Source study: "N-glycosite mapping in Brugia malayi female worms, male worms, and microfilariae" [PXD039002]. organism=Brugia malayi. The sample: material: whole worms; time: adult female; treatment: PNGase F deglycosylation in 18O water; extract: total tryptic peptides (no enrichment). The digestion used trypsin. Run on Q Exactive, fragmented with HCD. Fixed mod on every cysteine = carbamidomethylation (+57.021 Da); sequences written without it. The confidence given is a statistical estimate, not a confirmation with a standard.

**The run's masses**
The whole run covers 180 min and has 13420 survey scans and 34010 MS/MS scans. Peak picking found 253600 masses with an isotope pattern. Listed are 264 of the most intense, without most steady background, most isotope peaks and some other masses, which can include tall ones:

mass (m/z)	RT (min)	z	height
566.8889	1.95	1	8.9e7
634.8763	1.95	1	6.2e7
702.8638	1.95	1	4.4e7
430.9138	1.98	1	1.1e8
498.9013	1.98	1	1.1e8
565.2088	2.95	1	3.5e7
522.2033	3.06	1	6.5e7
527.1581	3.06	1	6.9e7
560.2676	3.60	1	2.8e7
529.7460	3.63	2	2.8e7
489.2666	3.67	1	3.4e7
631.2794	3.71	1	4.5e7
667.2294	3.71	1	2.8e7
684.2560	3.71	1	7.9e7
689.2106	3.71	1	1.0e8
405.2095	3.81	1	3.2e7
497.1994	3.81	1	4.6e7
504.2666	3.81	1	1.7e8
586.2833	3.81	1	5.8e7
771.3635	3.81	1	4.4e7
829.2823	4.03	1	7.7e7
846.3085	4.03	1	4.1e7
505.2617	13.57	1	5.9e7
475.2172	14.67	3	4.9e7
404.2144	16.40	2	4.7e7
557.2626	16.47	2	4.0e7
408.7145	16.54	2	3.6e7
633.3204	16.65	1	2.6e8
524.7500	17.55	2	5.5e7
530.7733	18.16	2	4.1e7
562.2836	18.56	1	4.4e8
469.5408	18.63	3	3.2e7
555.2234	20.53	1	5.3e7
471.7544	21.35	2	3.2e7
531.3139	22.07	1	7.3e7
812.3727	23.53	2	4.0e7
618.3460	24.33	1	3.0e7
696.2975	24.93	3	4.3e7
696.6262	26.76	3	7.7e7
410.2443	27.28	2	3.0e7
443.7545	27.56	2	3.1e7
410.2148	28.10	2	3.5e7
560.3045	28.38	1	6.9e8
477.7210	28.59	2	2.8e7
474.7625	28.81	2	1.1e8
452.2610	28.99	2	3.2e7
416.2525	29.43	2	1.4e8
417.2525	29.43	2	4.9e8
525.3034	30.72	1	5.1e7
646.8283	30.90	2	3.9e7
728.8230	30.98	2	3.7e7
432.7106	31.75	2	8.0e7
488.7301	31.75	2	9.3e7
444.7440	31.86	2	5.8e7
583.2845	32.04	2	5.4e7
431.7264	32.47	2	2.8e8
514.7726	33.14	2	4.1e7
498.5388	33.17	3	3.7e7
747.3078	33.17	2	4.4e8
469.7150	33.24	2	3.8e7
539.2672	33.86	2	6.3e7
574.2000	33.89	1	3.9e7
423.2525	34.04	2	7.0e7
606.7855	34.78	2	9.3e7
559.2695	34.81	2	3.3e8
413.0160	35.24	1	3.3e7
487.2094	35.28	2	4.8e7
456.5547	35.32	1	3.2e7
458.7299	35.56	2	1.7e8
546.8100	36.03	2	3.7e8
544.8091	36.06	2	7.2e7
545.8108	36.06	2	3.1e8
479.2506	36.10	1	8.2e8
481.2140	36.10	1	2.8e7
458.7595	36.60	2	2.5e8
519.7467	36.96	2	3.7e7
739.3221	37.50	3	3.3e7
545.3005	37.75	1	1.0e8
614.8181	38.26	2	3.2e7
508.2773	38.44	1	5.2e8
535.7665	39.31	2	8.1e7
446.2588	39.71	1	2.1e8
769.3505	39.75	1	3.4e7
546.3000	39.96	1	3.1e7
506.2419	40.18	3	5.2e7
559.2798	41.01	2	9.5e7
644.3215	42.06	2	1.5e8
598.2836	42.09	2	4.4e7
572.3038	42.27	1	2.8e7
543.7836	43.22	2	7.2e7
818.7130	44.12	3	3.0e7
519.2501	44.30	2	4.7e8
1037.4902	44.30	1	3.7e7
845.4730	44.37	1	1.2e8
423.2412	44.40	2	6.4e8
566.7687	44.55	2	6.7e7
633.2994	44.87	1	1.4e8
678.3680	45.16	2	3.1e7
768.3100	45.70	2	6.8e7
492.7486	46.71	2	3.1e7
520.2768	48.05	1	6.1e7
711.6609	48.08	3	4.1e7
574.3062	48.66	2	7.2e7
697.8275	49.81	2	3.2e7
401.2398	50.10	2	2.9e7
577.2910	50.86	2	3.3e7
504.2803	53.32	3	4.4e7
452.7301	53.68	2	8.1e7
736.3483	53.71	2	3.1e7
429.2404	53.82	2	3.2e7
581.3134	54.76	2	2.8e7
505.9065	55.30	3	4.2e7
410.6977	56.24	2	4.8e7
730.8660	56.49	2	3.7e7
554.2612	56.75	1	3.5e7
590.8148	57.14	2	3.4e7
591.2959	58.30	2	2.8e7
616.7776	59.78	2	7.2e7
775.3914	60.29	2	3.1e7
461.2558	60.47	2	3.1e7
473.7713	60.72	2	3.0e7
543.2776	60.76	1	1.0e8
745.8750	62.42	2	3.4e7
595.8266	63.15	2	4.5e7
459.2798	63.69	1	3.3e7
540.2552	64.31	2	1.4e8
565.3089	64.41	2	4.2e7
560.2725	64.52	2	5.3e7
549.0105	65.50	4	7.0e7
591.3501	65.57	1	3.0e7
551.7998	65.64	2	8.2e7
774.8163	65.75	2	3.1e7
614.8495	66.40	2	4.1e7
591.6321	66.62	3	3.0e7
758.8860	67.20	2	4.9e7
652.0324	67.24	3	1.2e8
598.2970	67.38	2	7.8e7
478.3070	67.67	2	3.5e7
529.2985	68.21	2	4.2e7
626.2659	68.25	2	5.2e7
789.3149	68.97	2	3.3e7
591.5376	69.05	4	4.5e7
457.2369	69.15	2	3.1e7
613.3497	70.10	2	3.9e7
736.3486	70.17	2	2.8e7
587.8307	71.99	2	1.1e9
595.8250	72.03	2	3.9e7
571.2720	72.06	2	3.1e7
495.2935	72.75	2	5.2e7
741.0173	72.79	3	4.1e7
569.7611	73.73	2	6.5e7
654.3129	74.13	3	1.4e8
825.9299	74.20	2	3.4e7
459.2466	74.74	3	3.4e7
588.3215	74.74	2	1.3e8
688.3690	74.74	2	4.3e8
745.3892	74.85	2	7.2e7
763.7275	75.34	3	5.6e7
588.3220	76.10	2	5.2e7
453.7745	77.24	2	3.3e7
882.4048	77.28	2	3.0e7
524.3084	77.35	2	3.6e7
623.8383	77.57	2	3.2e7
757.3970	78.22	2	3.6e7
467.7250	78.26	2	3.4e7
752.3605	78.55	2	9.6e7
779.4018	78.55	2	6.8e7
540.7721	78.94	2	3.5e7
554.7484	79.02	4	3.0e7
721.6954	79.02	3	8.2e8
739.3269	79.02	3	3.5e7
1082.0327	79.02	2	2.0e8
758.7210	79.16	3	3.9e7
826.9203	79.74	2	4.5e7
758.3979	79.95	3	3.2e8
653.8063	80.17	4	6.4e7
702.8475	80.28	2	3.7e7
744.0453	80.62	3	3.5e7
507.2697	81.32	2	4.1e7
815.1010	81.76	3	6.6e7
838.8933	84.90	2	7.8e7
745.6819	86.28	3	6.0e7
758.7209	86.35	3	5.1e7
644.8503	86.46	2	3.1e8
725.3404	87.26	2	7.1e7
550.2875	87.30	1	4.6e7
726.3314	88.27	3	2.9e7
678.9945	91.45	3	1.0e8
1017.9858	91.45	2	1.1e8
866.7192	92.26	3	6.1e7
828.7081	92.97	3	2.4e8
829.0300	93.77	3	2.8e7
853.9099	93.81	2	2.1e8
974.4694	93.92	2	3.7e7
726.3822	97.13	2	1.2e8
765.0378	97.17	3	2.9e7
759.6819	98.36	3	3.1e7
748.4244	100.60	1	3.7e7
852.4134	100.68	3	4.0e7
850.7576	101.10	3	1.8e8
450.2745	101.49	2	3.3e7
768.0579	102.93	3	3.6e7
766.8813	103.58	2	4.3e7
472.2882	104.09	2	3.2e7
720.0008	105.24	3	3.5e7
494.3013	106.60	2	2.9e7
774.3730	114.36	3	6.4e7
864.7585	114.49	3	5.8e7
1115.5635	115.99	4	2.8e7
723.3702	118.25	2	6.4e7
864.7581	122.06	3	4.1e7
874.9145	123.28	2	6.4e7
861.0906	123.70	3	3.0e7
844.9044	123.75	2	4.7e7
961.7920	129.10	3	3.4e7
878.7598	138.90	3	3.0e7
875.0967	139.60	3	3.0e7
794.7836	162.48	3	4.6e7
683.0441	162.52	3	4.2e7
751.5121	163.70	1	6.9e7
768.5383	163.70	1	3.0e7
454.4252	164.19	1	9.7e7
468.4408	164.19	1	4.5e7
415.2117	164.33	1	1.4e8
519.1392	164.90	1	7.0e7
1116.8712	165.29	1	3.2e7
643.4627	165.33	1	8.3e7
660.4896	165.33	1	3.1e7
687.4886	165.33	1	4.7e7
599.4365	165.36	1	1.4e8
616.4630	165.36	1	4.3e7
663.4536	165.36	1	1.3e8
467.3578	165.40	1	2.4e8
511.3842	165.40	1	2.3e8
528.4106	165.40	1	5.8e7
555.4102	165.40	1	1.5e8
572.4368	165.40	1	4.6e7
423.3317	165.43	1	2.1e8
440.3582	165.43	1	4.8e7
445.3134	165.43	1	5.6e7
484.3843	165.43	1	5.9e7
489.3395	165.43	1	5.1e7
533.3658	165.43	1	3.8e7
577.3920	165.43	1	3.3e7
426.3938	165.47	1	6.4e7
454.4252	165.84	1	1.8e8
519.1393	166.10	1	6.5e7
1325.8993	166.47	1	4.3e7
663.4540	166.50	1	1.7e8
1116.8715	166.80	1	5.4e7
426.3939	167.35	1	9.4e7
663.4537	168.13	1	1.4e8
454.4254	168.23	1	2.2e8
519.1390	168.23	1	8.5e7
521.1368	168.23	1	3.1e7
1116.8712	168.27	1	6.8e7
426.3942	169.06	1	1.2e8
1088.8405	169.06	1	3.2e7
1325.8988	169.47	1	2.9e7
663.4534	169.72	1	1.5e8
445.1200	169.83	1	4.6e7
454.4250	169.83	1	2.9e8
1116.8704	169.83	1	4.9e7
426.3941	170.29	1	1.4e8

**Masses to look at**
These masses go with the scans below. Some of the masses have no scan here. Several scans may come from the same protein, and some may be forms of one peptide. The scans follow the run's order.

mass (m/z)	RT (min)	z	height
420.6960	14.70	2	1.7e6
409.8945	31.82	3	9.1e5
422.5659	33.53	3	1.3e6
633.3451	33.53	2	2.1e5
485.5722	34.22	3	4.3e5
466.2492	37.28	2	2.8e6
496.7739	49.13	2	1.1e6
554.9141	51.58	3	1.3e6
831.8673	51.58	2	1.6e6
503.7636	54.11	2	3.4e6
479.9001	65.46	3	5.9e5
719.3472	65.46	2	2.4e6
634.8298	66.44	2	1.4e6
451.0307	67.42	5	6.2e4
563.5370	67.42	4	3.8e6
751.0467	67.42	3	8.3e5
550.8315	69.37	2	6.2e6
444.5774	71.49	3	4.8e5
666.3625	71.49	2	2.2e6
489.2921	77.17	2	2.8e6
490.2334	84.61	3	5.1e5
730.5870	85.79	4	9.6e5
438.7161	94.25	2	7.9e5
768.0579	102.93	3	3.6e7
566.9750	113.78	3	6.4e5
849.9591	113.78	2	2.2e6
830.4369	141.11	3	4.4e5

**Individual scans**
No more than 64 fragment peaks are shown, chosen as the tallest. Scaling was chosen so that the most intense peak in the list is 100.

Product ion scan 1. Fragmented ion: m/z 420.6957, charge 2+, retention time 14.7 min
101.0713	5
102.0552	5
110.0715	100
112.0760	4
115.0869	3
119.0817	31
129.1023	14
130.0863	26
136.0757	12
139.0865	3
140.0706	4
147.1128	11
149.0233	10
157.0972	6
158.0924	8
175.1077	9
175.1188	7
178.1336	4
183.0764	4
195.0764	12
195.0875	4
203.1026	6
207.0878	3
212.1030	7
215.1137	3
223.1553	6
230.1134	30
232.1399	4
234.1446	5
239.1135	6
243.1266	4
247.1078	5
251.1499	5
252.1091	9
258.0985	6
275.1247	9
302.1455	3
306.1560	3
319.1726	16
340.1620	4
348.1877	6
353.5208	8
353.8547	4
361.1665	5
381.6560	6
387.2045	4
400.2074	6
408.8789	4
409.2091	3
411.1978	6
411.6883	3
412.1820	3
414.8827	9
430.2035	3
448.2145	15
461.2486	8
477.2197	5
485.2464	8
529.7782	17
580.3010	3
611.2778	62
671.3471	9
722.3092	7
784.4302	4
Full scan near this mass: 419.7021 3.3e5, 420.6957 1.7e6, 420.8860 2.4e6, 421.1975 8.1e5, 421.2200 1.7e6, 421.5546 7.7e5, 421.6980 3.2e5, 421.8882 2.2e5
Matched peaks:
* 101.0713 = immonium Q
* 102.0552 = immonium E
* 136.0757 = immonium Y
* 158.0924 = y1-NH3
* 175.1188 = y1
* 212.1030 = b2-H2O
* 215.1137 = y2-NH3
* 230.1134 = b2
* 232.1399 = y2
* 302.1455 = y3-NH3
* 319.1726 = y3
* 361.1665 = y6-H2O 2+
* 411.6883 = prec-H2O 2+
* 412.1820 = prec-NH3 2+
* 430.2035 = y4-H2O
* 448.2145 = y4
* 611.2778 = y5
* 722.3092 = y6-NH3
Peptide candidates:
1. TQYESGR, confident, 99%
Apparently also in the isolation window: TTHHISVHNSK/3 at m/z 420.89, with y1 147.1128, b2 203.1026, y2 234.1446, b3 340.1620, y3 348.1877, b4 477.2197, y4 485.2464, y6 671.3471, y7 784.4302

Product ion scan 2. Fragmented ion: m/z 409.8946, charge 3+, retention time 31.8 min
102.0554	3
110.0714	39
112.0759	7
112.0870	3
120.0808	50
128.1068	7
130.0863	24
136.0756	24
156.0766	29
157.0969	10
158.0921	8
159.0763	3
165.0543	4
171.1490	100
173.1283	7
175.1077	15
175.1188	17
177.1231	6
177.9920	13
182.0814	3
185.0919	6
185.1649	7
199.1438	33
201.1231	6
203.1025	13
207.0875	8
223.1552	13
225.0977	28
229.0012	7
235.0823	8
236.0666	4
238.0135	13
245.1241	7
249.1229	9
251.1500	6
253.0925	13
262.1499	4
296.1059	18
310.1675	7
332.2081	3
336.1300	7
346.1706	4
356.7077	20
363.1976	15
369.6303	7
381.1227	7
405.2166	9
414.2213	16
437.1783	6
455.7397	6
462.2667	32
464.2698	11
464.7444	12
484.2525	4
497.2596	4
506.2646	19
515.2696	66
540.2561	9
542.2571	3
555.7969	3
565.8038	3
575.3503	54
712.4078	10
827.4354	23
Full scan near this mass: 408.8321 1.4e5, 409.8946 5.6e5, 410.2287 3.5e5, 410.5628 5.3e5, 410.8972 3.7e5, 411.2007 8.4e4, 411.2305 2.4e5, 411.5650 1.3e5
Matched peaks:
* 110.0714 = immonium H
* 112.0870 = immonium R-NH3
* 158.0921 = y1-NH3
* 171.1490 = a2
* 173.1283 = int VT-CO
* 175.1077 = int TT-CO
* 175.1188 = y1
* 185.0919 = int TT-H2O
* 199.1438 = b2
* 201.1231 = int VT
* 203.1025 = int TT
* 223.1552 = int HI-CO
* 225.0977 = int DH-CO
* 245.1241 = y2-NH3
* 251.1500 = int HI
* 253.0925 = int DH
* 262.1499 = y2
* 310.1675 = y8 3+
* 346.1706 = y3-NH3
* 356.7077 = y6 2+
* 363.1976 = y3
* 405.2166 = y7-H2O 2+
* 414.2213 = y7 2+
* 455.7397 = y8-H2O 2+
* 462.2667 = y4
* 464.7444 = y8 2+
* 506.2646 = y9-H2O 2+
* 515.2696 = y9 2+
* 555.7969 = y10-H2O 2+
* 575.3503 = y5
* 712.4078 = y6
* 827.4354 = y7
Peptide candidates:
1. VVTTDHIVTSR, confident, 99%

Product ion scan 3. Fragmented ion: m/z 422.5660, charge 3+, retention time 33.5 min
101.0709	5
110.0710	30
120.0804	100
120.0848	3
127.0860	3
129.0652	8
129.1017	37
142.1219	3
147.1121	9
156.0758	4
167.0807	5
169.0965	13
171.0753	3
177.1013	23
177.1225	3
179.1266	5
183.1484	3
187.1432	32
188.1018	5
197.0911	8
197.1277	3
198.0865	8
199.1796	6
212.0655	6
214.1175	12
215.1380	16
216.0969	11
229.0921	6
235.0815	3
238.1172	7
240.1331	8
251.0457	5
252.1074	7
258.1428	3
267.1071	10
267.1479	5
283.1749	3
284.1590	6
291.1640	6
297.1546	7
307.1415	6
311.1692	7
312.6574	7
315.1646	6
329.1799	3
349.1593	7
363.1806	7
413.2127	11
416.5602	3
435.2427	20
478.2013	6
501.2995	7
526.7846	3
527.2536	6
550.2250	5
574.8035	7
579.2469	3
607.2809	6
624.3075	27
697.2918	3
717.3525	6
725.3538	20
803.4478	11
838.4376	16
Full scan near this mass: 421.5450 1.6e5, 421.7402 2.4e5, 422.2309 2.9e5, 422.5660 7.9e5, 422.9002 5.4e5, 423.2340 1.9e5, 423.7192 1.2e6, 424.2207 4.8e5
Matched peaks:
* 110.0710 = immonium H
* 129.1017 = y1-H2O
* 147.1121 = y1
* 197.0911 = b2-NH3
* 214.1175 = b2
* 258.1428 = y2-H2O
* 297.1546 = b3-H2O
* 311.1692 = int NTL-H2O
* 312.6574 = y5 2+
* 315.1646 = b3
* 329.1799 = int NTL
* 349.1593 = int PNH
* 363.1806 = y6 2+
* 413.2127 = y3
* 416.5602 = prec-H2O 3+
* 478.2013 = int PNHE
* 526.7846 = y9 2+
* 527.2536 = y4
* 574.8035 = y10-H2O 2+
* 607.2809 = y5-NH3
* 624.3075 = y5
* 725.3538 = y6
* 838.4376 = y7
Peptide candidates:
1. VNTLITPNHEK, confident, 99%

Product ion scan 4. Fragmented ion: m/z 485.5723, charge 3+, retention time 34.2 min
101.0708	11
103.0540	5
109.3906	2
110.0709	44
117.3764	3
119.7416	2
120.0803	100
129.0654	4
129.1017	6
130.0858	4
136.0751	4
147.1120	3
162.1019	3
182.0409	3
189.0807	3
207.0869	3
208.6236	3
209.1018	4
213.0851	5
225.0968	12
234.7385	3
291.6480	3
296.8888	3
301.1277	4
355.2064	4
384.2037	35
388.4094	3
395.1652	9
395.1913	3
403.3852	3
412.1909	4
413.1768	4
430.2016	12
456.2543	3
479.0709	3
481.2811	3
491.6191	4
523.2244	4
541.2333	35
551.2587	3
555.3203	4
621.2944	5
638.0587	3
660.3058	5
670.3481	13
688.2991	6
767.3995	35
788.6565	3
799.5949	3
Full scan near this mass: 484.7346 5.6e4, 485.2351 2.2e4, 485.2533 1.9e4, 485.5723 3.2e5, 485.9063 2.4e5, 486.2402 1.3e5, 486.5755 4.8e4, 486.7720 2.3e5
Matched peaks:
* 101.0708 = immonium Q
* 110.0709 = immonium H
* 120.0803 = immonium F
* 129.1017 = y1-H2O
* 130.0858 = y1-NH3
* 147.1120 = y1
* 207.0869 = b2-H2O
* 209.1018 = int HA
* 213.0851 = int PD
* 225.0968 = b2
* 355.2064 = y3
* 384.2037 = y7 2+
* 395.1652 = b4-H2O
* 413.1768 = b4
* 456.2543 = y4
* 523.2244 = b5-H2O
* 541.2333 = b5
* 555.3203 = y5
* 621.2944 = int PDVTHA
* 660.3058 = a6
* 670.3481 = y6
* 688.2991 = b6
* 767.3995 = y7
Peptide candidates:
1. HSSTQFPDVTHAK, confident, 99%

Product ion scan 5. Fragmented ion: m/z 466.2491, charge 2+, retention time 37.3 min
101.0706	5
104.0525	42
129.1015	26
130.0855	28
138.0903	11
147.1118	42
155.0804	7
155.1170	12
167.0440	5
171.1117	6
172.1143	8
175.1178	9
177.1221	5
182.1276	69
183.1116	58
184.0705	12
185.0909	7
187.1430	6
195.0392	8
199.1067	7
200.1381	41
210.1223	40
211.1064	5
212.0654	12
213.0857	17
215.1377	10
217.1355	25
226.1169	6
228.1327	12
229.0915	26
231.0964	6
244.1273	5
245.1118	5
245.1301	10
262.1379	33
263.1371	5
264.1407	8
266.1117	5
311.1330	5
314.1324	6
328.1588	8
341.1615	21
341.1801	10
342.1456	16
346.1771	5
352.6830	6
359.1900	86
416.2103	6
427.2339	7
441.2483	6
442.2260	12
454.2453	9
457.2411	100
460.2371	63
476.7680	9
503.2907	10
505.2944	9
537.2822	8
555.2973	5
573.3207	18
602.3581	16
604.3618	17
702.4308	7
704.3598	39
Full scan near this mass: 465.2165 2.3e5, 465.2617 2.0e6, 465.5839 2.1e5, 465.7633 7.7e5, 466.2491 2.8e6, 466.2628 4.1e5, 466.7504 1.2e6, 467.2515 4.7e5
Matched peaks:
* 101.0706 = a1
* 104.0525 = immonium M
* 129.1015 = y1-H2O
* 130.0855 = y1-NH3
* 147.1118 = y1
* 171.1117 = int TP-CO
* 185.0909 = int PD-CO
* 187.1430 = int IT-CO
* 199.1067 = int TP
* 200.1381 = a2
* 210.1223 = b2-H2O
* 211.1064 = b2-NH3
* 213.0857 = int PD
* 215.1377 = int IT
* 217.1355 = int MI-CO
* 228.1327 = b2
* 244.1273 = y2-H2O
* 245.1118 = y2-NH3
* 245.1301 = int MI
* 262.1379 = y2
* 314.1324 = int TPD
* 341.1615 = b3-H2O
* 341.1801 = y3-H2O
* 342.1456 = b3-NH3
* 346.1771 = int MIT
* 352.6830 = y6 2+
* 359.1900 = y3
* 442.2260 = y4-H2O
* 454.2453 = b4-H2O
* 457.2411 = prec-H2O 2+
* 460.2371 = y4
* 555.2973 = b5-H2O
* 573.3207 = y5
* 704.3598 = y6
Peptide candidates:
1. QVMITPDK, confident, 99%

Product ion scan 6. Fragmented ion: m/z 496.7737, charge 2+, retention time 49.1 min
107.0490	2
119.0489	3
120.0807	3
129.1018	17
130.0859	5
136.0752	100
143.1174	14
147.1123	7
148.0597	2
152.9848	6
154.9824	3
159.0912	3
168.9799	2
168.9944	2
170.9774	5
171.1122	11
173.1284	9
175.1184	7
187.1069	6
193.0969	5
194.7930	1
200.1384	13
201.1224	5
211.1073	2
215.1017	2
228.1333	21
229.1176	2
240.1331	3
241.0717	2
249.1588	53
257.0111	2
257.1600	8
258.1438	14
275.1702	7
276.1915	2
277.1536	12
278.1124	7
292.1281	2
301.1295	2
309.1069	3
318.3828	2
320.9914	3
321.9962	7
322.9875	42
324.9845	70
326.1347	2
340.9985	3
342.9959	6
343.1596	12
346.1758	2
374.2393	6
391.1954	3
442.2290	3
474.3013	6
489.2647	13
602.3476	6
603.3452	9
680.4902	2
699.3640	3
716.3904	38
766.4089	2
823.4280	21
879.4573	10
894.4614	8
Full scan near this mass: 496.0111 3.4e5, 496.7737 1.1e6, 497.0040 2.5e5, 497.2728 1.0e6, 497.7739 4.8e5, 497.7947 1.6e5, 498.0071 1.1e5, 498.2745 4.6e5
Matched peaks:
* 129.1018 = y1-H2O
* 130.0859 = y1-NH3
* 136.0752 = immonium Y
* 147.1123 = y1
* 187.1069 = int DV-CO
* 201.1224 = int ID-CO
* 215.1017 = int DV
* 229.1176 = int ID
* 249.1588 = a2
* 257.1600 = y2-H2O
* 258.1438 = y2-NH3
* 275.1702 = y2
* 277.1536 = b2
* 278.1124 = int YN
* 343.1596 = int NID
* 374.2393 = y3
* 391.1954 = b3
* 442.2290 = int NIDV
* 489.2647 = y4
* 602.3476 = y5
* 699.3640 = y6-NH3
* 716.3904 = y6
* 879.4573 = y7
Peptide candidates:
1. LYNIDVQK, confident, 99%
Apparently also in the isolation window: VAGYESIVR/2 at m/z 497.27, with b2 171.1122, y1 175.1184, b3 228.1333, y4 474.3013, y5 603.3452, y6 766.4089, y7 823.4280, y8 894.4614

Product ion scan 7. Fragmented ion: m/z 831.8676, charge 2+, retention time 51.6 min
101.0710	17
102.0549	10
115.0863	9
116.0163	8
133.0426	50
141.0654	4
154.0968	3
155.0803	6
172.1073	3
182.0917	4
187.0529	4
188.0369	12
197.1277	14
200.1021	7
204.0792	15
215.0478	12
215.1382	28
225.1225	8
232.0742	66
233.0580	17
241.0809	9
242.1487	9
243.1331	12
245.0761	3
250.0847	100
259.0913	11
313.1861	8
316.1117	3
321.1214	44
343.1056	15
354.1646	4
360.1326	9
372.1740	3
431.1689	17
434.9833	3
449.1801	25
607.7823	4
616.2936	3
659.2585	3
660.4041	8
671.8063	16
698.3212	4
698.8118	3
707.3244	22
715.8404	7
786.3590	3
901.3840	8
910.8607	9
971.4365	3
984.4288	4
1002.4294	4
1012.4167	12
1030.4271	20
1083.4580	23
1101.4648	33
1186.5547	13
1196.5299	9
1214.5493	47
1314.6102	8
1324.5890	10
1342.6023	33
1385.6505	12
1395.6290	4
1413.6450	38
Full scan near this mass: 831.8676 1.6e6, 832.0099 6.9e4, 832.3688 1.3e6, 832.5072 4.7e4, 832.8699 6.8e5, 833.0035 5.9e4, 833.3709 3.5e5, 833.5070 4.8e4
Matched peaks:
* 101.0710 = immonium Q
* 102.0549 = a1
* 133.0426 = immonium C(cam)
* 172.1073 = int QA-CO
* 200.1021 = int QA
* 215.1382 = a2
* 225.1225 = b2-H2O
* 232.0742 = y2-H2O
* 241.0809 = int EE-H2O
* 242.1487 = int LQ
* 243.1331 = b2
* 245.0761 = int DE
* 250.0847 = y2
* 259.0913 = int EE
* 313.1861 = int ALQ
* 316.1117 = int DEA
* 321.1214 = y3
* 354.1646 = b3-H2O
* 360.1326 = int QAC
* 372.1740 = b3
* 431.1689 = y4-H2O
* 449.1801 = y4
* 607.7823 = b10 2+
* 671.8063 = b11 2+
* 698.3212 = b12-H2O 2+
* 698.8118 = b12-NH3 2+
* 707.3244 = b12 2+
* 786.3590 = b6
* 901.3840 = b7
* 1002.4294 = a8
* 1012.4167 = b8-H2O
* 1030.4271 = b8
* 1083.4580 = b9-H2O
* 1101.4648 = b9
* 1186.5547 = a10
* 1196.5299 = b10-H2O
* 1214.5493 = b10
* 1314.6102 = a11
* 1324.5890 = b11-H2O
* 1342.6023 = b11
* 1385.6505 = a12
* 1395.6290 = b12-H2O
* 1413.6450 = b12
Peptide candidates:
1. ELEEERDEALQACA, confident, 99%

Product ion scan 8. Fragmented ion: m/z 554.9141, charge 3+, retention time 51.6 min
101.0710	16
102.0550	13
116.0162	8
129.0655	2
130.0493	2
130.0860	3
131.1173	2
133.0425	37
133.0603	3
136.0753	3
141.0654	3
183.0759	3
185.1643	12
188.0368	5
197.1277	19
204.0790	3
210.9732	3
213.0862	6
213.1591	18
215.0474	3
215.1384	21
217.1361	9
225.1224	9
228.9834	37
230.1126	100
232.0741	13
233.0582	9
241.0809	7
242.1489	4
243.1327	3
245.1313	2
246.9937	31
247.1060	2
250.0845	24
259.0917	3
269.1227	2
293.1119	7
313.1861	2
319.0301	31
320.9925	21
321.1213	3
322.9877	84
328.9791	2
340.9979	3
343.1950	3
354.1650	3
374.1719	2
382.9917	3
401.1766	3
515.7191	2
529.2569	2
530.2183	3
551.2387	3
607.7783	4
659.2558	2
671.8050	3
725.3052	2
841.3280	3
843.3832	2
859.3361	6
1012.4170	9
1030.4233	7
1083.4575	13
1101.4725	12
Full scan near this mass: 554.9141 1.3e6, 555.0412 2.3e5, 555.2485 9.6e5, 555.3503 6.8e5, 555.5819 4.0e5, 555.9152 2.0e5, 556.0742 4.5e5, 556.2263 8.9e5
The same neutral mass as scan 7, at another charge and at about the same time. Recurring here: that scan's b2, b8, b9, b10 2+, b11 2+, y2 and y3.
Matched peaks:
* 101.0710 = immonium Q
* 102.0550 = a1
* 133.0425 = immonium C(cam)
* 215.1384 = a2
* 225.1224 = b2-H2O
* 232.0741 = y2-H2O
* 243.1327 = b2
* 250.0845 = y2
* 321.1213 = y3
* 354.1650 = b3-H2O
* 515.7191 = b8 2+
* 551.2387 = b9 2+
* 607.7783 = b10 2+
* 671.8050 = b11 2+
* 1012.4170 = b8-H2O
* 1030.4233 = b8
* 1083.4575 = b9-H2O
* 1101.4725 = b9
Peptide candidates:
1. ELEEERDEALQACA, fairly confident, 90%

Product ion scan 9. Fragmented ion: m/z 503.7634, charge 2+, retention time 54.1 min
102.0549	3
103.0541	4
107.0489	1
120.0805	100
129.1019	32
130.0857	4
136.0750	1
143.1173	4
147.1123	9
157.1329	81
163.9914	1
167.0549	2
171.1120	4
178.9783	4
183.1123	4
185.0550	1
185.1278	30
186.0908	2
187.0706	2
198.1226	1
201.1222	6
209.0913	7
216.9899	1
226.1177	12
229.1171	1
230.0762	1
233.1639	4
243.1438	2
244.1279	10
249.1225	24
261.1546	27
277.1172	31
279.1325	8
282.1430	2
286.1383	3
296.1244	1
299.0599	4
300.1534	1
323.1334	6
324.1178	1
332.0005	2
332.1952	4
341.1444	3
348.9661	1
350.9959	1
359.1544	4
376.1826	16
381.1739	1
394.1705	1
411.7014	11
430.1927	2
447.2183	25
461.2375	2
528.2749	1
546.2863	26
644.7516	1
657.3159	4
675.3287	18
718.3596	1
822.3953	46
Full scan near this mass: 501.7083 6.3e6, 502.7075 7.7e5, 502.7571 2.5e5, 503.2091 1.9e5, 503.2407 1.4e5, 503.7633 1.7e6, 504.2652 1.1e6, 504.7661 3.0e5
Matched peaks:
* 102.0549 = immonium E
* 120.0805 = immonium F
* 129.1019 = y1-H2O
* 130.0857 = y1-NH3
* 143.1173 = int VA-CO
* 147.1123 = y1
* 157.1329 = a2
* 171.1120 = int VA
* 185.1278 = b2
* 187.0706 = int AD
* 201.1222 = int EV-CO
* 229.1171 = int EV
* 230.0762 = int DN
* 243.1438 = y2-H2O
* 244.1279 = y2-NH3
* 249.1225 = int FE-CO
* 261.1546 = y2
* 277.1172 = int FE
* 282.1430 = int EVA-H2O
* 286.1383 = int VAD
* 300.1534 = int EVA
* 332.1952 = b3
* 359.1544 = y3-NH3
* 376.1826 = y3
* 411.7014 = y7 2+
* 430.1927 = y4-NH3
* 447.2183 = y4
* 461.2375 = b4
* 528.2749 = y5-H2O
* 546.2863 = y5
* 657.3159 = y6-H2O
* 675.3287 = y6
* 822.3953 = y7
Peptide candidates:
1. ALFEVADNK, confident, 99%

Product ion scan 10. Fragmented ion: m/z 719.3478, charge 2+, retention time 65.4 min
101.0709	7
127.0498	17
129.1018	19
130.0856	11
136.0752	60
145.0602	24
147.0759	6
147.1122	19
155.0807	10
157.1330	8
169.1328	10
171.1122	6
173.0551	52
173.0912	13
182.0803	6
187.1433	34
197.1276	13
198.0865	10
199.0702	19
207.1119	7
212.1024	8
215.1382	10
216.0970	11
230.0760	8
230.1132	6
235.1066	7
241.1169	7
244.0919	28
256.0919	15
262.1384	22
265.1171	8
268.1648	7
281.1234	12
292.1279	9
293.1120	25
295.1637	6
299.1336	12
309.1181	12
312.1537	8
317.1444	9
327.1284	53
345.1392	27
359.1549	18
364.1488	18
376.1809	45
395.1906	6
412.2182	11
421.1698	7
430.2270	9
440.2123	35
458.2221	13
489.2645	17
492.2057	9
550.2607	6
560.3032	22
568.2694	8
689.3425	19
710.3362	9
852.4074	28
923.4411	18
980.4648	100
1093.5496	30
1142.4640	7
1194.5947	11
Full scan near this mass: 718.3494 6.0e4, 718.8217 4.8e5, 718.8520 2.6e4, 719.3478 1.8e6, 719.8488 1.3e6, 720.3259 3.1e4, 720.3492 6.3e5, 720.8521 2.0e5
Matched peaks:
* 129.1018 = y1-H2O
* 130.0856 = y1-NH3
* 136.0752 = immonium Y
* 145.0602 = a2
* 147.1122 = y1
* 155.0807 = int AT-H2O
* 171.1122 = int LG
* 173.0551 = b2
* 173.0912 = int AT
* 187.1433 = int TL-CO
* 197.1276 = int TL-H2O
* 207.1119 = int AY-CO
* 212.1024 = int GAT-H2O
* 215.1382 = int TL
* 216.0970 = a3
* 230.0760 = int ND
* 230.1132 = int GAT
* 235.1066 = int AY
* 244.0919 = b3
* 262.1384 = y2
* 265.1171 = int YE-CO
* 292.1279 = int GAY
* 293.1120 = int YE
* 317.1444 = a4
* 327.1284 = b4-H2O
* 345.1392 = b4
* 359.1549 = y3-NH3
* 364.1488 = int AYE
* 376.1809 = y3
* 421.1698 = int GAYE
* 430.2270 = a5
* 440.2123 = b5-H2O
* 458.2221 = b5
* 489.2645 = y4
* 560.3032 = y5
* 568.2694 = b7-H2O
* 689.3425 = y6
* 710.3362 = prec-H2O 2+
* 852.4074 = y7
* 923.4411 = y8
* 980.4648 = y9
* 1093.5496 = y10
* 1194.5947 = y11
Peptide candidates:
1. N[Deamidated]GATLGAYEAINDK, confident, 99%

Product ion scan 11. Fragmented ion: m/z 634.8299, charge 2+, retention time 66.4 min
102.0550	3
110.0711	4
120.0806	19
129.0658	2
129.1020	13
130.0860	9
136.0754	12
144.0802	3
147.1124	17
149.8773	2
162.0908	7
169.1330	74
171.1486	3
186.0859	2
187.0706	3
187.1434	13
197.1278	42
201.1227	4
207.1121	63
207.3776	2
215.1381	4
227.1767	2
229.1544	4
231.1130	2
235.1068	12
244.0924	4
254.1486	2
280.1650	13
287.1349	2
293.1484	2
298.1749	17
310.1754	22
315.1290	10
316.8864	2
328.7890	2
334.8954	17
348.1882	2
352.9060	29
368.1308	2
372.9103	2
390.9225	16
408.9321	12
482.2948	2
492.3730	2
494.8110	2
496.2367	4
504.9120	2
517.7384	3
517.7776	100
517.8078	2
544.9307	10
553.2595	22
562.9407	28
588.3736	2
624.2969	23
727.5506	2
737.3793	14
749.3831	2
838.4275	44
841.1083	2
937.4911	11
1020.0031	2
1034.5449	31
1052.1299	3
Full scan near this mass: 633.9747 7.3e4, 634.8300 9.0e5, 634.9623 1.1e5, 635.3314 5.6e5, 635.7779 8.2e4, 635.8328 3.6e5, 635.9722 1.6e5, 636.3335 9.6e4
Matched peaks:
* 102.0550 = immonium E
* 120.0806 = immonium F
* 129.0658 = int AG
* 129.1020 = y1-H2O
* 130.0860 = y1-NH3
* 136.0754 = immonium Y
* 147.1124 = y1
* 169.1330 = int PV-CO
* 186.0859 = int AGG
* 187.0706 = int GE
* 187.1434 = int TI-CO
* 197.1278 = int PV
* 201.1227 = int VT
* 207.1121 = a2
* 215.1381 = int TI
* 235.1068 = b2
* 244.0924 = int GGE
* 280.1650 = int PVT-H2O
* 293.1484 = y2-NH3
* 298.1749 = int PVT
* 310.1754 = y2
* 315.1290 = int AGGE
* 482.2948 = int PVTIA
* 496.2367 = y4
* 517.7776 = y10 2+
* 553.2595 = y5
* 624.2969 = y6
* 737.3793 = y7
* 838.4275 = y8
* 937.4911 = y9
* 1034.5449 = y10
Peptide candidates:
1. SFPVTIAGGEYK, confident, 99%

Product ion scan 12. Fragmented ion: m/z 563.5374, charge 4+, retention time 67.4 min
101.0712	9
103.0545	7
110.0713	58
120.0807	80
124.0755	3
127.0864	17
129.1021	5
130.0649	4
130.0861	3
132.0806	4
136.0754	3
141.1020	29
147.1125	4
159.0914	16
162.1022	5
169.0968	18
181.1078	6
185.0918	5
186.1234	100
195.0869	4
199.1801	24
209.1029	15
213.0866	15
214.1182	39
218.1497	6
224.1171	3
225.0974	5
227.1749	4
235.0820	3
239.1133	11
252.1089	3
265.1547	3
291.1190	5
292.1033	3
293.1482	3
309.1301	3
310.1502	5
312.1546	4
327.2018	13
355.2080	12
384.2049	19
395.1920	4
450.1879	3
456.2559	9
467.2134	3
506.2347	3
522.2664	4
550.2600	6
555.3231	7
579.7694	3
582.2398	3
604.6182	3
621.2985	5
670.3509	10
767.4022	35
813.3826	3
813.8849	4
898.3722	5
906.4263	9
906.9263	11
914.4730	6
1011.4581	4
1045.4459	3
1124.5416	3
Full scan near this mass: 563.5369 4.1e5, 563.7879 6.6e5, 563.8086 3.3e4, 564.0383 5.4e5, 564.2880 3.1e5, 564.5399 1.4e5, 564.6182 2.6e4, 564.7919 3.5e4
Compared with scan 4, the neutral mass is about 796.43 Da heavier. The peaks in common include scan 4's y1, y3, y4, y5, y6, y7 and y7 2+.
Matched peaks:
* 101.0712 = immonium Q
* 110.0713 = immonium H
* 120.0807 = immonium F
* 129.1021 = y1-H2O
* 130.0861 = y1-NH3
* 147.1125 = y1
* 159.0914 = immonium W
* 181.1078 = int HA-CO
* 185.0918 = int PD-CO
* 186.1234 = a2
* 199.1801 = int II-CO
* 209.1029 = int HA
* 213.0866 = int PD
* 214.1182 = b2
* 218.1497 = y2
* 225.0974 = int HS
* 227.1749 = int II
* 239.1133 = int TH
* 252.1089 = int NH
* 309.1301 = int GNH
* 310.1502 = int THA
* 312.1546 = int PDV
* 327.2018 = b3
* 355.2080 = y3
* 384.2049 = y7 2+
* 456.2559 = y4
* 550.2600 = int PDVTH
* 555.3231 = y5
* 604.6182 = y16 3+
* 621.2985 = int PDVTHA
* 670.3509 = y6
* 767.4022 = y7
* 813.3826 = y15 2+
* 813.8849 = y15 2+ M+1
* 906.4263 = y16 2+
* 906.9263 = y16 2+ M+1
* 914.4730 = y8
Peptide candidates:
1. NVIIWGNHSSTQFPDVTHAK, confident, 99%

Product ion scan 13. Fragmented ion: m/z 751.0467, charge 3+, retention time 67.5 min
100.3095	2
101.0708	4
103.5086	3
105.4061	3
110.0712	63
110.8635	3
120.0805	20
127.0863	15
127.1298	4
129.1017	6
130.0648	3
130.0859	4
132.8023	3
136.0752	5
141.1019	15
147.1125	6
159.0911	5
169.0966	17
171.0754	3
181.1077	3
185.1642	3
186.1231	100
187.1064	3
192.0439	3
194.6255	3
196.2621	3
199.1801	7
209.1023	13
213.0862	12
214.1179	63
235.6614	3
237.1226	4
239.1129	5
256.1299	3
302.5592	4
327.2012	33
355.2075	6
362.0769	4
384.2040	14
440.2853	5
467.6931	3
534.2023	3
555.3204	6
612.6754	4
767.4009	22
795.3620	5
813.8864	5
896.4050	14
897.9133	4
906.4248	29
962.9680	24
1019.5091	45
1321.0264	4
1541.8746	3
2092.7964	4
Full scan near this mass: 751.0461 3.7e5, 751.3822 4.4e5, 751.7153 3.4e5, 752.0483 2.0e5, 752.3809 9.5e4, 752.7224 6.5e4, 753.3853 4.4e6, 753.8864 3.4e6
Same neutral mass as scan 12, in a different charge state and at about the same time. Recurring here: scan 12's b2, b3, y1, y3, y5, y7, y7 2+ and y16 2+.
Matched peaks:
* 101.0708 = immonium Q
* 110.0712 = immonium H
* 120.0805 = immonium F
* 129.1017 = y1-H2O
* 130.0859 = y1-NH3
* 147.1125 = y1
* 159.0911 = immonium W
* 181.1077 = int HA-CO
* 186.1231 = a2
* 209.1023 = int HA
* 213.0862 = int PD
* 214.1179 = b2
* 239.1129 = int TH
* 327.2012 = b3
* 355.2075 = y3
* 384.2040 = y7 2+
* 440.2853 = b4
* 555.3204 = y5
* 767.4009 = y7
* 897.9133 = y16-NH3 2+
* 906.4248 = y16 2+
* 962.9680 = y17 2+
* 1019.5091 = y18 2+
Peptide candidates:
1. NVIIWGNHSSTQFPDVTHAK, fairly confident, 90%

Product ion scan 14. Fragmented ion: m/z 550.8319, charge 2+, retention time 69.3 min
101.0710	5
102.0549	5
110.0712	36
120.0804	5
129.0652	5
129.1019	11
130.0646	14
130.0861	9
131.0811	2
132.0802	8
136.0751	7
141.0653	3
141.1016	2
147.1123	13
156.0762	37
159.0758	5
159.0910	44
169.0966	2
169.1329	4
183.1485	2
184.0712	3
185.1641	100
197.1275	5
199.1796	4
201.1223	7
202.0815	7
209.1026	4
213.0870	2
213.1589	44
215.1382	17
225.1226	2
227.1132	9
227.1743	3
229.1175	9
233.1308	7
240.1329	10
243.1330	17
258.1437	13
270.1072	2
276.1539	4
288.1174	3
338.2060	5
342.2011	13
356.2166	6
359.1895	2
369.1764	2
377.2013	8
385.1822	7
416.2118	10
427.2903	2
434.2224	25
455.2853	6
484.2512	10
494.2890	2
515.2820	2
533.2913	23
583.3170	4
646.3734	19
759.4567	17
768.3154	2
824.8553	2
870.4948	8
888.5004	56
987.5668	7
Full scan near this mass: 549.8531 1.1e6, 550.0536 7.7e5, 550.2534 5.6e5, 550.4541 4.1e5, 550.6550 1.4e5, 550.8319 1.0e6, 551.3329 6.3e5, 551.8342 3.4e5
Matched peaks:
* 102.0549 = immonium E
* 129.1019 = y1-H2O
* 130.0861 = y1-NH3
* 131.0811 = int GT-CO
* 141.0653 = int GT-H2O
* 147.1123 = y1
* 159.0758 = int GT
* 185.1641 = a2
* 199.1796 = int LL-CO
* 201.1223 = int VE-CO
* 213.1589 = b2
* 215.1382 = int EL-CO
* 225.1226 = int EL-H2O
* 227.1743 = int LL
* 229.1175 = int VE
* 243.1330 = int EL
* 258.1437 = y2-H2O
* 270.1072 = int GTE-H2O
* 276.1539 = y2
* 288.1174 = int GTE
* 338.2060 = int ELL-H2O
* 342.2011 = b3
* 356.2166 = int ELL
* 359.1895 = y3-H2O
* 377.2013 = y3
* 416.2118 = y4-H2O
* 427.2903 = a4
* 434.2224 = y4
* 455.2853 = b4
* 494.2890 = y9 2+
* 515.2820 = y5-H2O
* 533.2913 = y5
* 646.3734 = y6
* 759.4567 = y7
* 870.4948 = y8-H2O
* 888.5004 = y8
* 987.5668 = y9
Peptide candidates:
1. LVELLVGTEK, confident, 99%

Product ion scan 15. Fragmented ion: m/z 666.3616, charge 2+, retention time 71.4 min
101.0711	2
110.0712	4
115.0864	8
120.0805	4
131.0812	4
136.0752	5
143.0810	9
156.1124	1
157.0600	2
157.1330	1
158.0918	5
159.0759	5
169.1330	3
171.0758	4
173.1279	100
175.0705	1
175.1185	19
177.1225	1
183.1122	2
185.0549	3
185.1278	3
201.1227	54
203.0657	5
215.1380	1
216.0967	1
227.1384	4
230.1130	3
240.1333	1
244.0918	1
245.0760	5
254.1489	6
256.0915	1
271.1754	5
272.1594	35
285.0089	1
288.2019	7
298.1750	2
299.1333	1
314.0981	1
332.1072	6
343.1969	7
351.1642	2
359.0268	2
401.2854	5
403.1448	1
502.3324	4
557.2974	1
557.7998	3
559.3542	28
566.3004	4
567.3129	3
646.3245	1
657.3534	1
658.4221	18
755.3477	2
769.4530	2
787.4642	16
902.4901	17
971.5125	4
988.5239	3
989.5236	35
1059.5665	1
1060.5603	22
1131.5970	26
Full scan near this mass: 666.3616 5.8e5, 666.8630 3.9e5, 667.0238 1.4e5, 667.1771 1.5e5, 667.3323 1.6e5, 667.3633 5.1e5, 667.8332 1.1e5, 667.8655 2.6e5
Matched peaks:
* 115.0864 = int AA-CO
* 131.0812 = int AS-CO
* 143.0810 = int AA
* 157.1330 = int LA-CO
* 158.0918 = y1-NH3
* 159.0759 = int AS
* 173.1279 = a2
* 175.0705 = int SD-CO
* 175.1185 = y1
* 183.1122 = b2-H2O
* 185.0549 = int SD-H2O
* 185.1278 = int LA
* 201.1227 = b2
* 203.0657 = int SD
* 215.1380 = int TI
* 230.1130 = int AAS
* 245.0760 = int DE
* 254.1489 = b3-H2O
* 271.1754 = y2-NH3
* 272.1594 = b3
* 288.2019 = y2
* 314.0981 = int SDE-H2O
* 332.1072 = int SDE
* 343.1969 = b4
* 401.2854 = y3
* 403.1448 = int ASDE
* 502.3324 = y4
* 557.2974 = y11-H2O 2+
* 559.3542 = y5
* 566.3004 = y11 2+
* 657.3534 = prec-H2O 2+
* 658.4221 = y6
* 755.3477 = b8-H2O
* 769.4530 = y7-H2O
* 787.4642 = y7
* 902.4901 = y8
* 971.5125 = y9-H2O
* 989.5236 = y9
* 1060.5603 = y10
* 1131.5970 = y11
Peptide candidates:
1. SLAASDEVGTILR, confident, 99%

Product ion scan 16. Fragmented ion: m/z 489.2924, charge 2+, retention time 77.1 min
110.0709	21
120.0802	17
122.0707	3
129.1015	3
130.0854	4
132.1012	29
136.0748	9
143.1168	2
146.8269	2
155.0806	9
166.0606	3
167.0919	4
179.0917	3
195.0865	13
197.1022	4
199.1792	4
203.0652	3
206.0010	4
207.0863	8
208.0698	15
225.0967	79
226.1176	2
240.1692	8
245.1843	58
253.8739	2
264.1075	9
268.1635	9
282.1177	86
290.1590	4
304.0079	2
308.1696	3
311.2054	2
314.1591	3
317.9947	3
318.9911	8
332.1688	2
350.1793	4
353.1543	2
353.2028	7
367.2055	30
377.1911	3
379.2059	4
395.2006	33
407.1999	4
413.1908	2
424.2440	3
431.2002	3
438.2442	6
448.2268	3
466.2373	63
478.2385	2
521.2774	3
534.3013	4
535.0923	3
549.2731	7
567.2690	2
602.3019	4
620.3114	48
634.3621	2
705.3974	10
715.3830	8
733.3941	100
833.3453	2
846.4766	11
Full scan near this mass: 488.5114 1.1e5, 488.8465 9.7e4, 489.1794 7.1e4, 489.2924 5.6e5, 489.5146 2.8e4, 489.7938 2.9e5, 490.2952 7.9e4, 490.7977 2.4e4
Matched peaks:
* 110.0709 = immonium H
* 132.1012 = y1
* 155.0806 = int PG
* 167.0919 = int HG-CO
* 195.0865 = int HG
* 197.1022 = a2
* 207.0863 = b2-H2O
* 225.0967 = b2
* 226.1176 = int APG
* 245.1843 = y2
* 264.1075 = b3-H2O
* 268.1635 = int PGI
* 282.1177 = b3
* 308.1696 = int HGI
* 367.2055 = a4
* 377.1911 = b4-H2O
* 379.2059 = int HGIA
* 395.2006 = b4
* 438.2442 = a5
* 448.2268 = b5-H2O
* 466.2373 = b5
* 602.3019 = b7-H2O
* 620.3114 = b7
* 705.3974 = a8
* 715.3830 = b8-H2O
* 733.3941 = b8
* 846.4766 = b9
Peptide candidates:
1. SHGIAPGILL, confident, 99%

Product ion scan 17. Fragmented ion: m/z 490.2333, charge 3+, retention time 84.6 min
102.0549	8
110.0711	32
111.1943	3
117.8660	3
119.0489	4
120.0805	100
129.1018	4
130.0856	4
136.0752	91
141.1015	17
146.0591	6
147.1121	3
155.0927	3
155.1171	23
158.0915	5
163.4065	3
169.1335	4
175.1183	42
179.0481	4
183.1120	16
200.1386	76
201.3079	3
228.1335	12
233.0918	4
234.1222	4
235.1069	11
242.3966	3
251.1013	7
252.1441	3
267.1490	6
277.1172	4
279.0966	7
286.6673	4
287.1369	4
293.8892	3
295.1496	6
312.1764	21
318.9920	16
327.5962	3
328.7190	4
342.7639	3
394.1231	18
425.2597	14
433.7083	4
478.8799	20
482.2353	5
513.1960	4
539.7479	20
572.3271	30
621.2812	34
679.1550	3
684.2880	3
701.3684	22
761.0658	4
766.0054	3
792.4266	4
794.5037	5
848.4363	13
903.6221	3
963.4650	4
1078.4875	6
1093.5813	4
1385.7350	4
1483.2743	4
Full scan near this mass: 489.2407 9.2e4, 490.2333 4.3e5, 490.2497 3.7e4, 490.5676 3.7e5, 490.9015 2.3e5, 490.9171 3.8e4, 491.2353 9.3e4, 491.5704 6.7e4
Matched peaks:
* 102.0549 = immonium E
* 110.0711 = immonium H
* 120.0805 = immonium F
* 136.0752 = immonium Y
* 158.0915 = y1-NH3
* 175.1183 = y1
* 200.1386 = a2
* 228.1335 = b2
* 251.1013 = int YD-CO
* 277.1172 = int FE
* 279.0966 = int YD
* 286.6673 = y4 2+
* 295.1496 = y2-NH3
* 312.1764 = y2
* 394.1231 = int YDD
* 425.2597 = y3
* 482.2353 = y7 2+
* 539.7479 = y8 2+
* 572.3271 = y4
* 621.2812 = y9 2+
* 701.3684 = y5
* 848.4363 = y6
* 963.4650 = y7
* 1078.4875 = y8
Peptide candidates:
1. NIYDDFEFIHR, confident, 99%

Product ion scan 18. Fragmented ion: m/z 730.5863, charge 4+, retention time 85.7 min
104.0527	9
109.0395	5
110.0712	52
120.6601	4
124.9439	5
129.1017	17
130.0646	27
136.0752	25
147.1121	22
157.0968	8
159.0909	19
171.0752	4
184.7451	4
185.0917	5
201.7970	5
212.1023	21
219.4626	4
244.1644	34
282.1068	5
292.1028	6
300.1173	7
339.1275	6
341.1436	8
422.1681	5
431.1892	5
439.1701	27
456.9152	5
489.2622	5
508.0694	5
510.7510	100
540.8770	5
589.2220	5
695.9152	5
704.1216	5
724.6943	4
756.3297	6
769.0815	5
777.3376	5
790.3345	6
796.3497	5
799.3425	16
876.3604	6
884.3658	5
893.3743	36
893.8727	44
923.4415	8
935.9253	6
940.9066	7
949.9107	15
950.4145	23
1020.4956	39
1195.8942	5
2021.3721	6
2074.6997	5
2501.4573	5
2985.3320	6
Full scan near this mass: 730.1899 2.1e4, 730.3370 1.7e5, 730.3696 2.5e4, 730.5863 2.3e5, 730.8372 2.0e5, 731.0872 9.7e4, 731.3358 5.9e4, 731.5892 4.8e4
Matched peaks:
* 104.0527 = immonium M
* 110.0712 = immonium H
* 129.1017 = y1-H2O
* 136.0752 = immonium Y
* 147.1121 = y1
* 157.0968 = int PS-CO
* 159.0909 = immonium W
* 185.0917 = int PS
* 212.1023 = int PN
* 244.1644 = y2
* 282.1068 = int PSD-H2O
* 300.1173 = int PSD
* 341.1436 = int PNE
* 439.1701 = b3
* 510.7510 = y10 2+
* 790.3345 = b13-H2O 2+
* 799.3425 = b13 2+
* 884.3658 = b15-H2O 2+
* 893.3743 = b15 2+
* 893.8727 = b15 2+ M+1
* 923.4415 = y9
* 940.9066 = b16-H2O 2+
* 949.9107 = b16 2+
* 950.4145 = b16 2+ M+1
* 1020.4956 = y10
Peptide candidates:
1. DWHCGTKPNEWVSMGIPSDGSYGIPK isolated at M+1, fairly confident, 90%

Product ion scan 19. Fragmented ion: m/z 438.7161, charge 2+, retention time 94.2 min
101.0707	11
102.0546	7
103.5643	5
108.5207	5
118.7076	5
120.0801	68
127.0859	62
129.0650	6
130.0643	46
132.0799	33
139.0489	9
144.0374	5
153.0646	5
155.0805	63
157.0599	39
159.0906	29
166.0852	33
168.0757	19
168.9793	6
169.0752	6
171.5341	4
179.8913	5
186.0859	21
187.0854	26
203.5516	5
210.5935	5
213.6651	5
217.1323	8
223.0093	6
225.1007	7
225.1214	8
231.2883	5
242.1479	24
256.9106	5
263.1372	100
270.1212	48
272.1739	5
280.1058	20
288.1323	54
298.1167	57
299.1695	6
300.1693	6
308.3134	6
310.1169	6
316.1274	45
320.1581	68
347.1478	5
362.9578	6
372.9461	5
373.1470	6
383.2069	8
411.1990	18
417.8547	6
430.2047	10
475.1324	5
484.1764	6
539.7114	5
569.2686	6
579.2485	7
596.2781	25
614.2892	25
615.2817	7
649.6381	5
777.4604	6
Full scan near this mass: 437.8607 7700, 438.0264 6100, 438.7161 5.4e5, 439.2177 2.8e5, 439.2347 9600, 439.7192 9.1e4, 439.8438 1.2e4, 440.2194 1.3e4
Matched peaks:
* 101.0707 = immonium Q
* 102.0546 = a1
* 120.0801 = immonium F
* 127.0859 = int GP-CO
* 155.0805 = int GP
* 159.0906 = immonium W
* 166.0852 = y1
* 186.0859 = int QG
* 242.1479 = int IQ
* 263.1372 = y2
* 272.1739 = int WI-CO
* 288.1323 = a2
* 298.1167 = b2-H2O
* 299.1695 = int IQG
* 300.1693 = int WI
* 316.1274 = b2
* 320.1581 = y3
* 411.1990 = b3-H2O
* 430.2047 = prec-NH3 2+
* 596.2781 = b5-H2O
* 614.2892 = b5
Peptide candidates:
1. EWIQGPF, fairly confident, 90%

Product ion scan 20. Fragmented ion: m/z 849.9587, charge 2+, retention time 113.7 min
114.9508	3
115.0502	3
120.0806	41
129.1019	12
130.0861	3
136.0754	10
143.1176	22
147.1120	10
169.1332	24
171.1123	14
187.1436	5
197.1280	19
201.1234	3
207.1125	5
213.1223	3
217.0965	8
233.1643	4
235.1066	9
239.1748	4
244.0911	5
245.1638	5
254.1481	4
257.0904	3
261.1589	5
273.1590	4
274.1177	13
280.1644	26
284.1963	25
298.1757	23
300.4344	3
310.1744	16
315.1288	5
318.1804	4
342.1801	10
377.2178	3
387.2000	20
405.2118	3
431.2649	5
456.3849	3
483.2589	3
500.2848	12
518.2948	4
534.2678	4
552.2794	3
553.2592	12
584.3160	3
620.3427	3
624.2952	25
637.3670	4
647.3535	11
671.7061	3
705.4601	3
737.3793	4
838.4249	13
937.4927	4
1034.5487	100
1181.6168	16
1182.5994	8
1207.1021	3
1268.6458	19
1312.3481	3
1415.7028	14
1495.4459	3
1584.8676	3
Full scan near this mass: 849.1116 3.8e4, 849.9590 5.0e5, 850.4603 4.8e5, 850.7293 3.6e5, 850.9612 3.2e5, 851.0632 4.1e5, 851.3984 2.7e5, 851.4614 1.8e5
Compared with scan 11, the neutral mass is about 430.26 Da heavier. Recurring here: scan 11's y1, y2, y5, y6, y7, y8, y9 and y10.
Matched peaks:
* 115.0502 = int GG
* 120.0806 = immonium F
* 129.1019 = y1-H2O
* 130.0861 = y1-NH3
* 136.0754 = immonium Y
* 143.1176 = a2
* 147.1120 = y1
* 169.1332 = int PV-CO
* 171.1123 = b2
* 197.1280 = int PV
* 201.1234 = int VT
* 207.1125 = int FS-CO
* 217.0965 = int FS-H2O
* 233.1643 = int IF-CO
* 235.1066 = int FS
* 244.0911 = int GGE
* 261.1589 = int IF
* 280.1644 = int PVT-H2O
* 284.1963 = b3
* 298.1757 = int PVT
* 310.1744 = y2
* 315.1288 = int AGGE
* 431.2649 = b4
* 500.2848 = b5-H2O
* 518.2948 = b5
* 553.2592 = y5
* 624.2952 = y6
* 647.3535 = b6-H2O
* 737.3793 = y7
* 838.4249 = y8
* 937.4927 = y9
* 1034.5487 = y10
* 1181.6168 = y11
* 1268.6458 = y12
* 1415.7028 = y13
Peptide candidates:
1. GLIFSFPVTIAGGEYK, confident, 99%

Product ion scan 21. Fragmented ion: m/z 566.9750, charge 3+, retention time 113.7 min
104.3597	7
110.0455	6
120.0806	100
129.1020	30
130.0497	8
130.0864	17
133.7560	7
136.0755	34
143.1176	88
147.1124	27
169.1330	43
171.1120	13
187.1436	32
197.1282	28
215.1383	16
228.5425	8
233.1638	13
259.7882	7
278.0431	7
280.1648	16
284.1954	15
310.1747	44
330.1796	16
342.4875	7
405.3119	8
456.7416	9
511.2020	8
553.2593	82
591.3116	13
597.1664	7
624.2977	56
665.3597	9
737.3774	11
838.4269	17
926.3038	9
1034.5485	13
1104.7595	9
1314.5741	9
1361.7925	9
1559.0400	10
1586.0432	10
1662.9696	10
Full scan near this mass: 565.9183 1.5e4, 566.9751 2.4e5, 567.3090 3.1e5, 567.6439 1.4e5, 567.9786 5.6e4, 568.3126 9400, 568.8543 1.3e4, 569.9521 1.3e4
Same neutral mass as scan 20, at another charge and at about the same time. The peaks in common include that scan's b3, y1, y2, y5, y6, y7, y8 and y10.
Matched peaks:
* 120.0806 = immonium F
* 129.1020 = y1-H2O
* 130.0864 = y1-NH3
* 136.0755 = immonium Y
* 143.1176 = a2
* 147.1124 = y1
* 169.1330 = int PV-CO
* 171.1120 = b2
* 187.1436 = int TI-CO
* 197.1282 = int PV
* 215.1383 = int TI
* 284.1954 = b3
* 310.1747 = y2
* 553.2593 = y5
* 591.3116 = y11 2+
* 624.2977 = y6
* 665.3597 = b6
* 737.3774 = y7
* 838.4269 = y8
* 1034.5485 = y10
Peptide candidates:
1. GLIFSFPVTIAGGEYK, confident, 99%

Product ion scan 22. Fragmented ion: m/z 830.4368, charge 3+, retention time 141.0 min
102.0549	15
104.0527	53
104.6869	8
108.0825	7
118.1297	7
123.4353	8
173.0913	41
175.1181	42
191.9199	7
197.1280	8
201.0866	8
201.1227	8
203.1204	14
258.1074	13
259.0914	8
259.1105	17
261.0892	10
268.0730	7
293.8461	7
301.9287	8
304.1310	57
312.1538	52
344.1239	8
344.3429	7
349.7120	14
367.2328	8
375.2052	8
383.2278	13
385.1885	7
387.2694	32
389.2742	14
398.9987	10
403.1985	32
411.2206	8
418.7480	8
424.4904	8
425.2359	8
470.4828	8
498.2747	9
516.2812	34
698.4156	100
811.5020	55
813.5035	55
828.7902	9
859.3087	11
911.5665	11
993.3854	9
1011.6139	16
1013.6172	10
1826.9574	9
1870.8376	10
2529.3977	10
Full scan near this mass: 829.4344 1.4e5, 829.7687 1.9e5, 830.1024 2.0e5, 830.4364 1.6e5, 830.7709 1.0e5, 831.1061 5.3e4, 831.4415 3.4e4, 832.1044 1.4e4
Matched peaks:
* 102.0549 = immonium E
* 104.0527 = immonium M
* 173.0913 = b2
* 175.1181 = y1
* 197.1280 = int PV
* 201.0866 = int AE
* 201.1227 = int TV
* 258.1074 = int AEG
* 259.0914 = int EE
* 261.0892 = int EM
* 304.1310 = b3
* 312.1538 = int PVD
* 349.7120 = y6 2+
* 375.2052 = a4
* 385.1885 = b4-H2O
* 387.2694 = y3
* 403.1985 = b4
* 411.2206 = int PVDV
* 425.2359 = int IPVD
* 498.2747 = b5-H2O
* 516.2812 = b5
* 698.4156 = y6
* 811.5020 = y7
* 1011.6139 = y9
Peptide candidates:
1. TAMVILAEGAEEMETVIPVDVLR isolated at M+3, fairly confident, 90%

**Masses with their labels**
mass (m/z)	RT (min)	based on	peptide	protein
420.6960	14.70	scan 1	TQYESGR	D-lactate dehydratase (A0A0H5S602)
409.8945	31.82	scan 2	VVTTDHIVTSR	D-lactate dehydratase (A0A0H5S602)
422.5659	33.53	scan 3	VNTLITPNHEK	60S ribosomal protein L23a, putative (A0A0J9XPG8)
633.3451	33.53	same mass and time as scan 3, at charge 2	VNTLITPNHEK	60S ribosomal protein L23a, putative (A0A0J9XPG8)
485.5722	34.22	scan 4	HSSTQFPDVTHAK	bma-mdh-1
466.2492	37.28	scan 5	QVMITPDK	D-lactate dehydratase (A0A0H5S602)
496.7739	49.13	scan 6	LYNIDVQK	60S ribosomal protein L23a, putative (A0A0J9XPG8)
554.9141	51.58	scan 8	ELEEERDEALQACA	bma-mdh-1
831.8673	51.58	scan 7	ELEEERDEALQACA	bma-mdh-1
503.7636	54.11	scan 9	ALFEVADNK	D-lactate dehydratase (A0A0H5S602)
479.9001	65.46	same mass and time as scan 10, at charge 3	N[Deamidated]GATLGAYEAINDK	bma-mdh-1
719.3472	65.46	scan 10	N[Deamidated]GATLGAYEAINDK	bma-mdh-1
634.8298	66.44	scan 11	SFPVTIAGGEYK	bma-mdh-1
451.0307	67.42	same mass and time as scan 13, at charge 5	NVIIWGNHSSTQFPDVTHAK	bma-mdh-1
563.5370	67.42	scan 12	NVIIWGNHSSTQFPDVTHAK	bma-mdh-1
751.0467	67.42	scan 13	NVIIWGNHSSTQFPDVTHAK	bma-mdh-1
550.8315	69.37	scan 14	LVELLVGTEK	D-lactate dehydratase (A0A0H5S602)
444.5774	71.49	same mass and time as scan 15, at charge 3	SLAASDEVGTILR	D-lactate dehydratase (A0A0H5S602)
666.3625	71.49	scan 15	SLAASDEVGTILR	D-lactate dehydratase (A0A0H5S602)
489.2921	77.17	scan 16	SHGIAPGILL	D-lactate dehydratase (A0A0H5S602)
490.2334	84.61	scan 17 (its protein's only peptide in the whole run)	NIYDDFEFIHR	NADH dehydrogenase [ubiquinone] 1 alpha subcomplex subunit 13 (A0A0K0J6H0) (rests on one peptide)
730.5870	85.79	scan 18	DWHCGTKPNEWVSMGIPSDGSYGIPK isolated at M+1	bma-mdh-1
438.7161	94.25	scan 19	EWIQGPF	bma-mdh-1
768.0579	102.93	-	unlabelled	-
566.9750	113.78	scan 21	GLIFSFPVTIAGGEYK	bma-mdh-1
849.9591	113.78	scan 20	GLIFSFPVTIAGGEYK	bma-mdh-1
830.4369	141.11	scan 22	TAMVILAEGAEEMETVIPVDVLR isolated at M+3	D-lactate dehydratase (A0A0H5S602)

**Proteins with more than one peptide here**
- Scans 1, 2, 5, 9, 14, 15, 16 and 22: 8 peptides of D-lactate dehydratase (Bm1804, A0A0H5S602). These scans cover residues 39-61, 83-99, 114-133, 147-156, 178-188 and 200-209 of its 221 residues.
- Scans 3 and 6: 2 peptides of 60S ribosomal protein L23a, putative (Bm4425, A0A0J9XPG8). These scans cover residues 124-142 of its 164 residues.
- Scans 4, 7, 8, 10, 11, 12, 13, 18, 19, 20 and 21: 8 peptides of Malate dehydrogenase (bma-mdh-1, A0A0H5S0U1). These scans cover residues 185-204, 208-228, 261-302 and 323-336 of its 336 residues.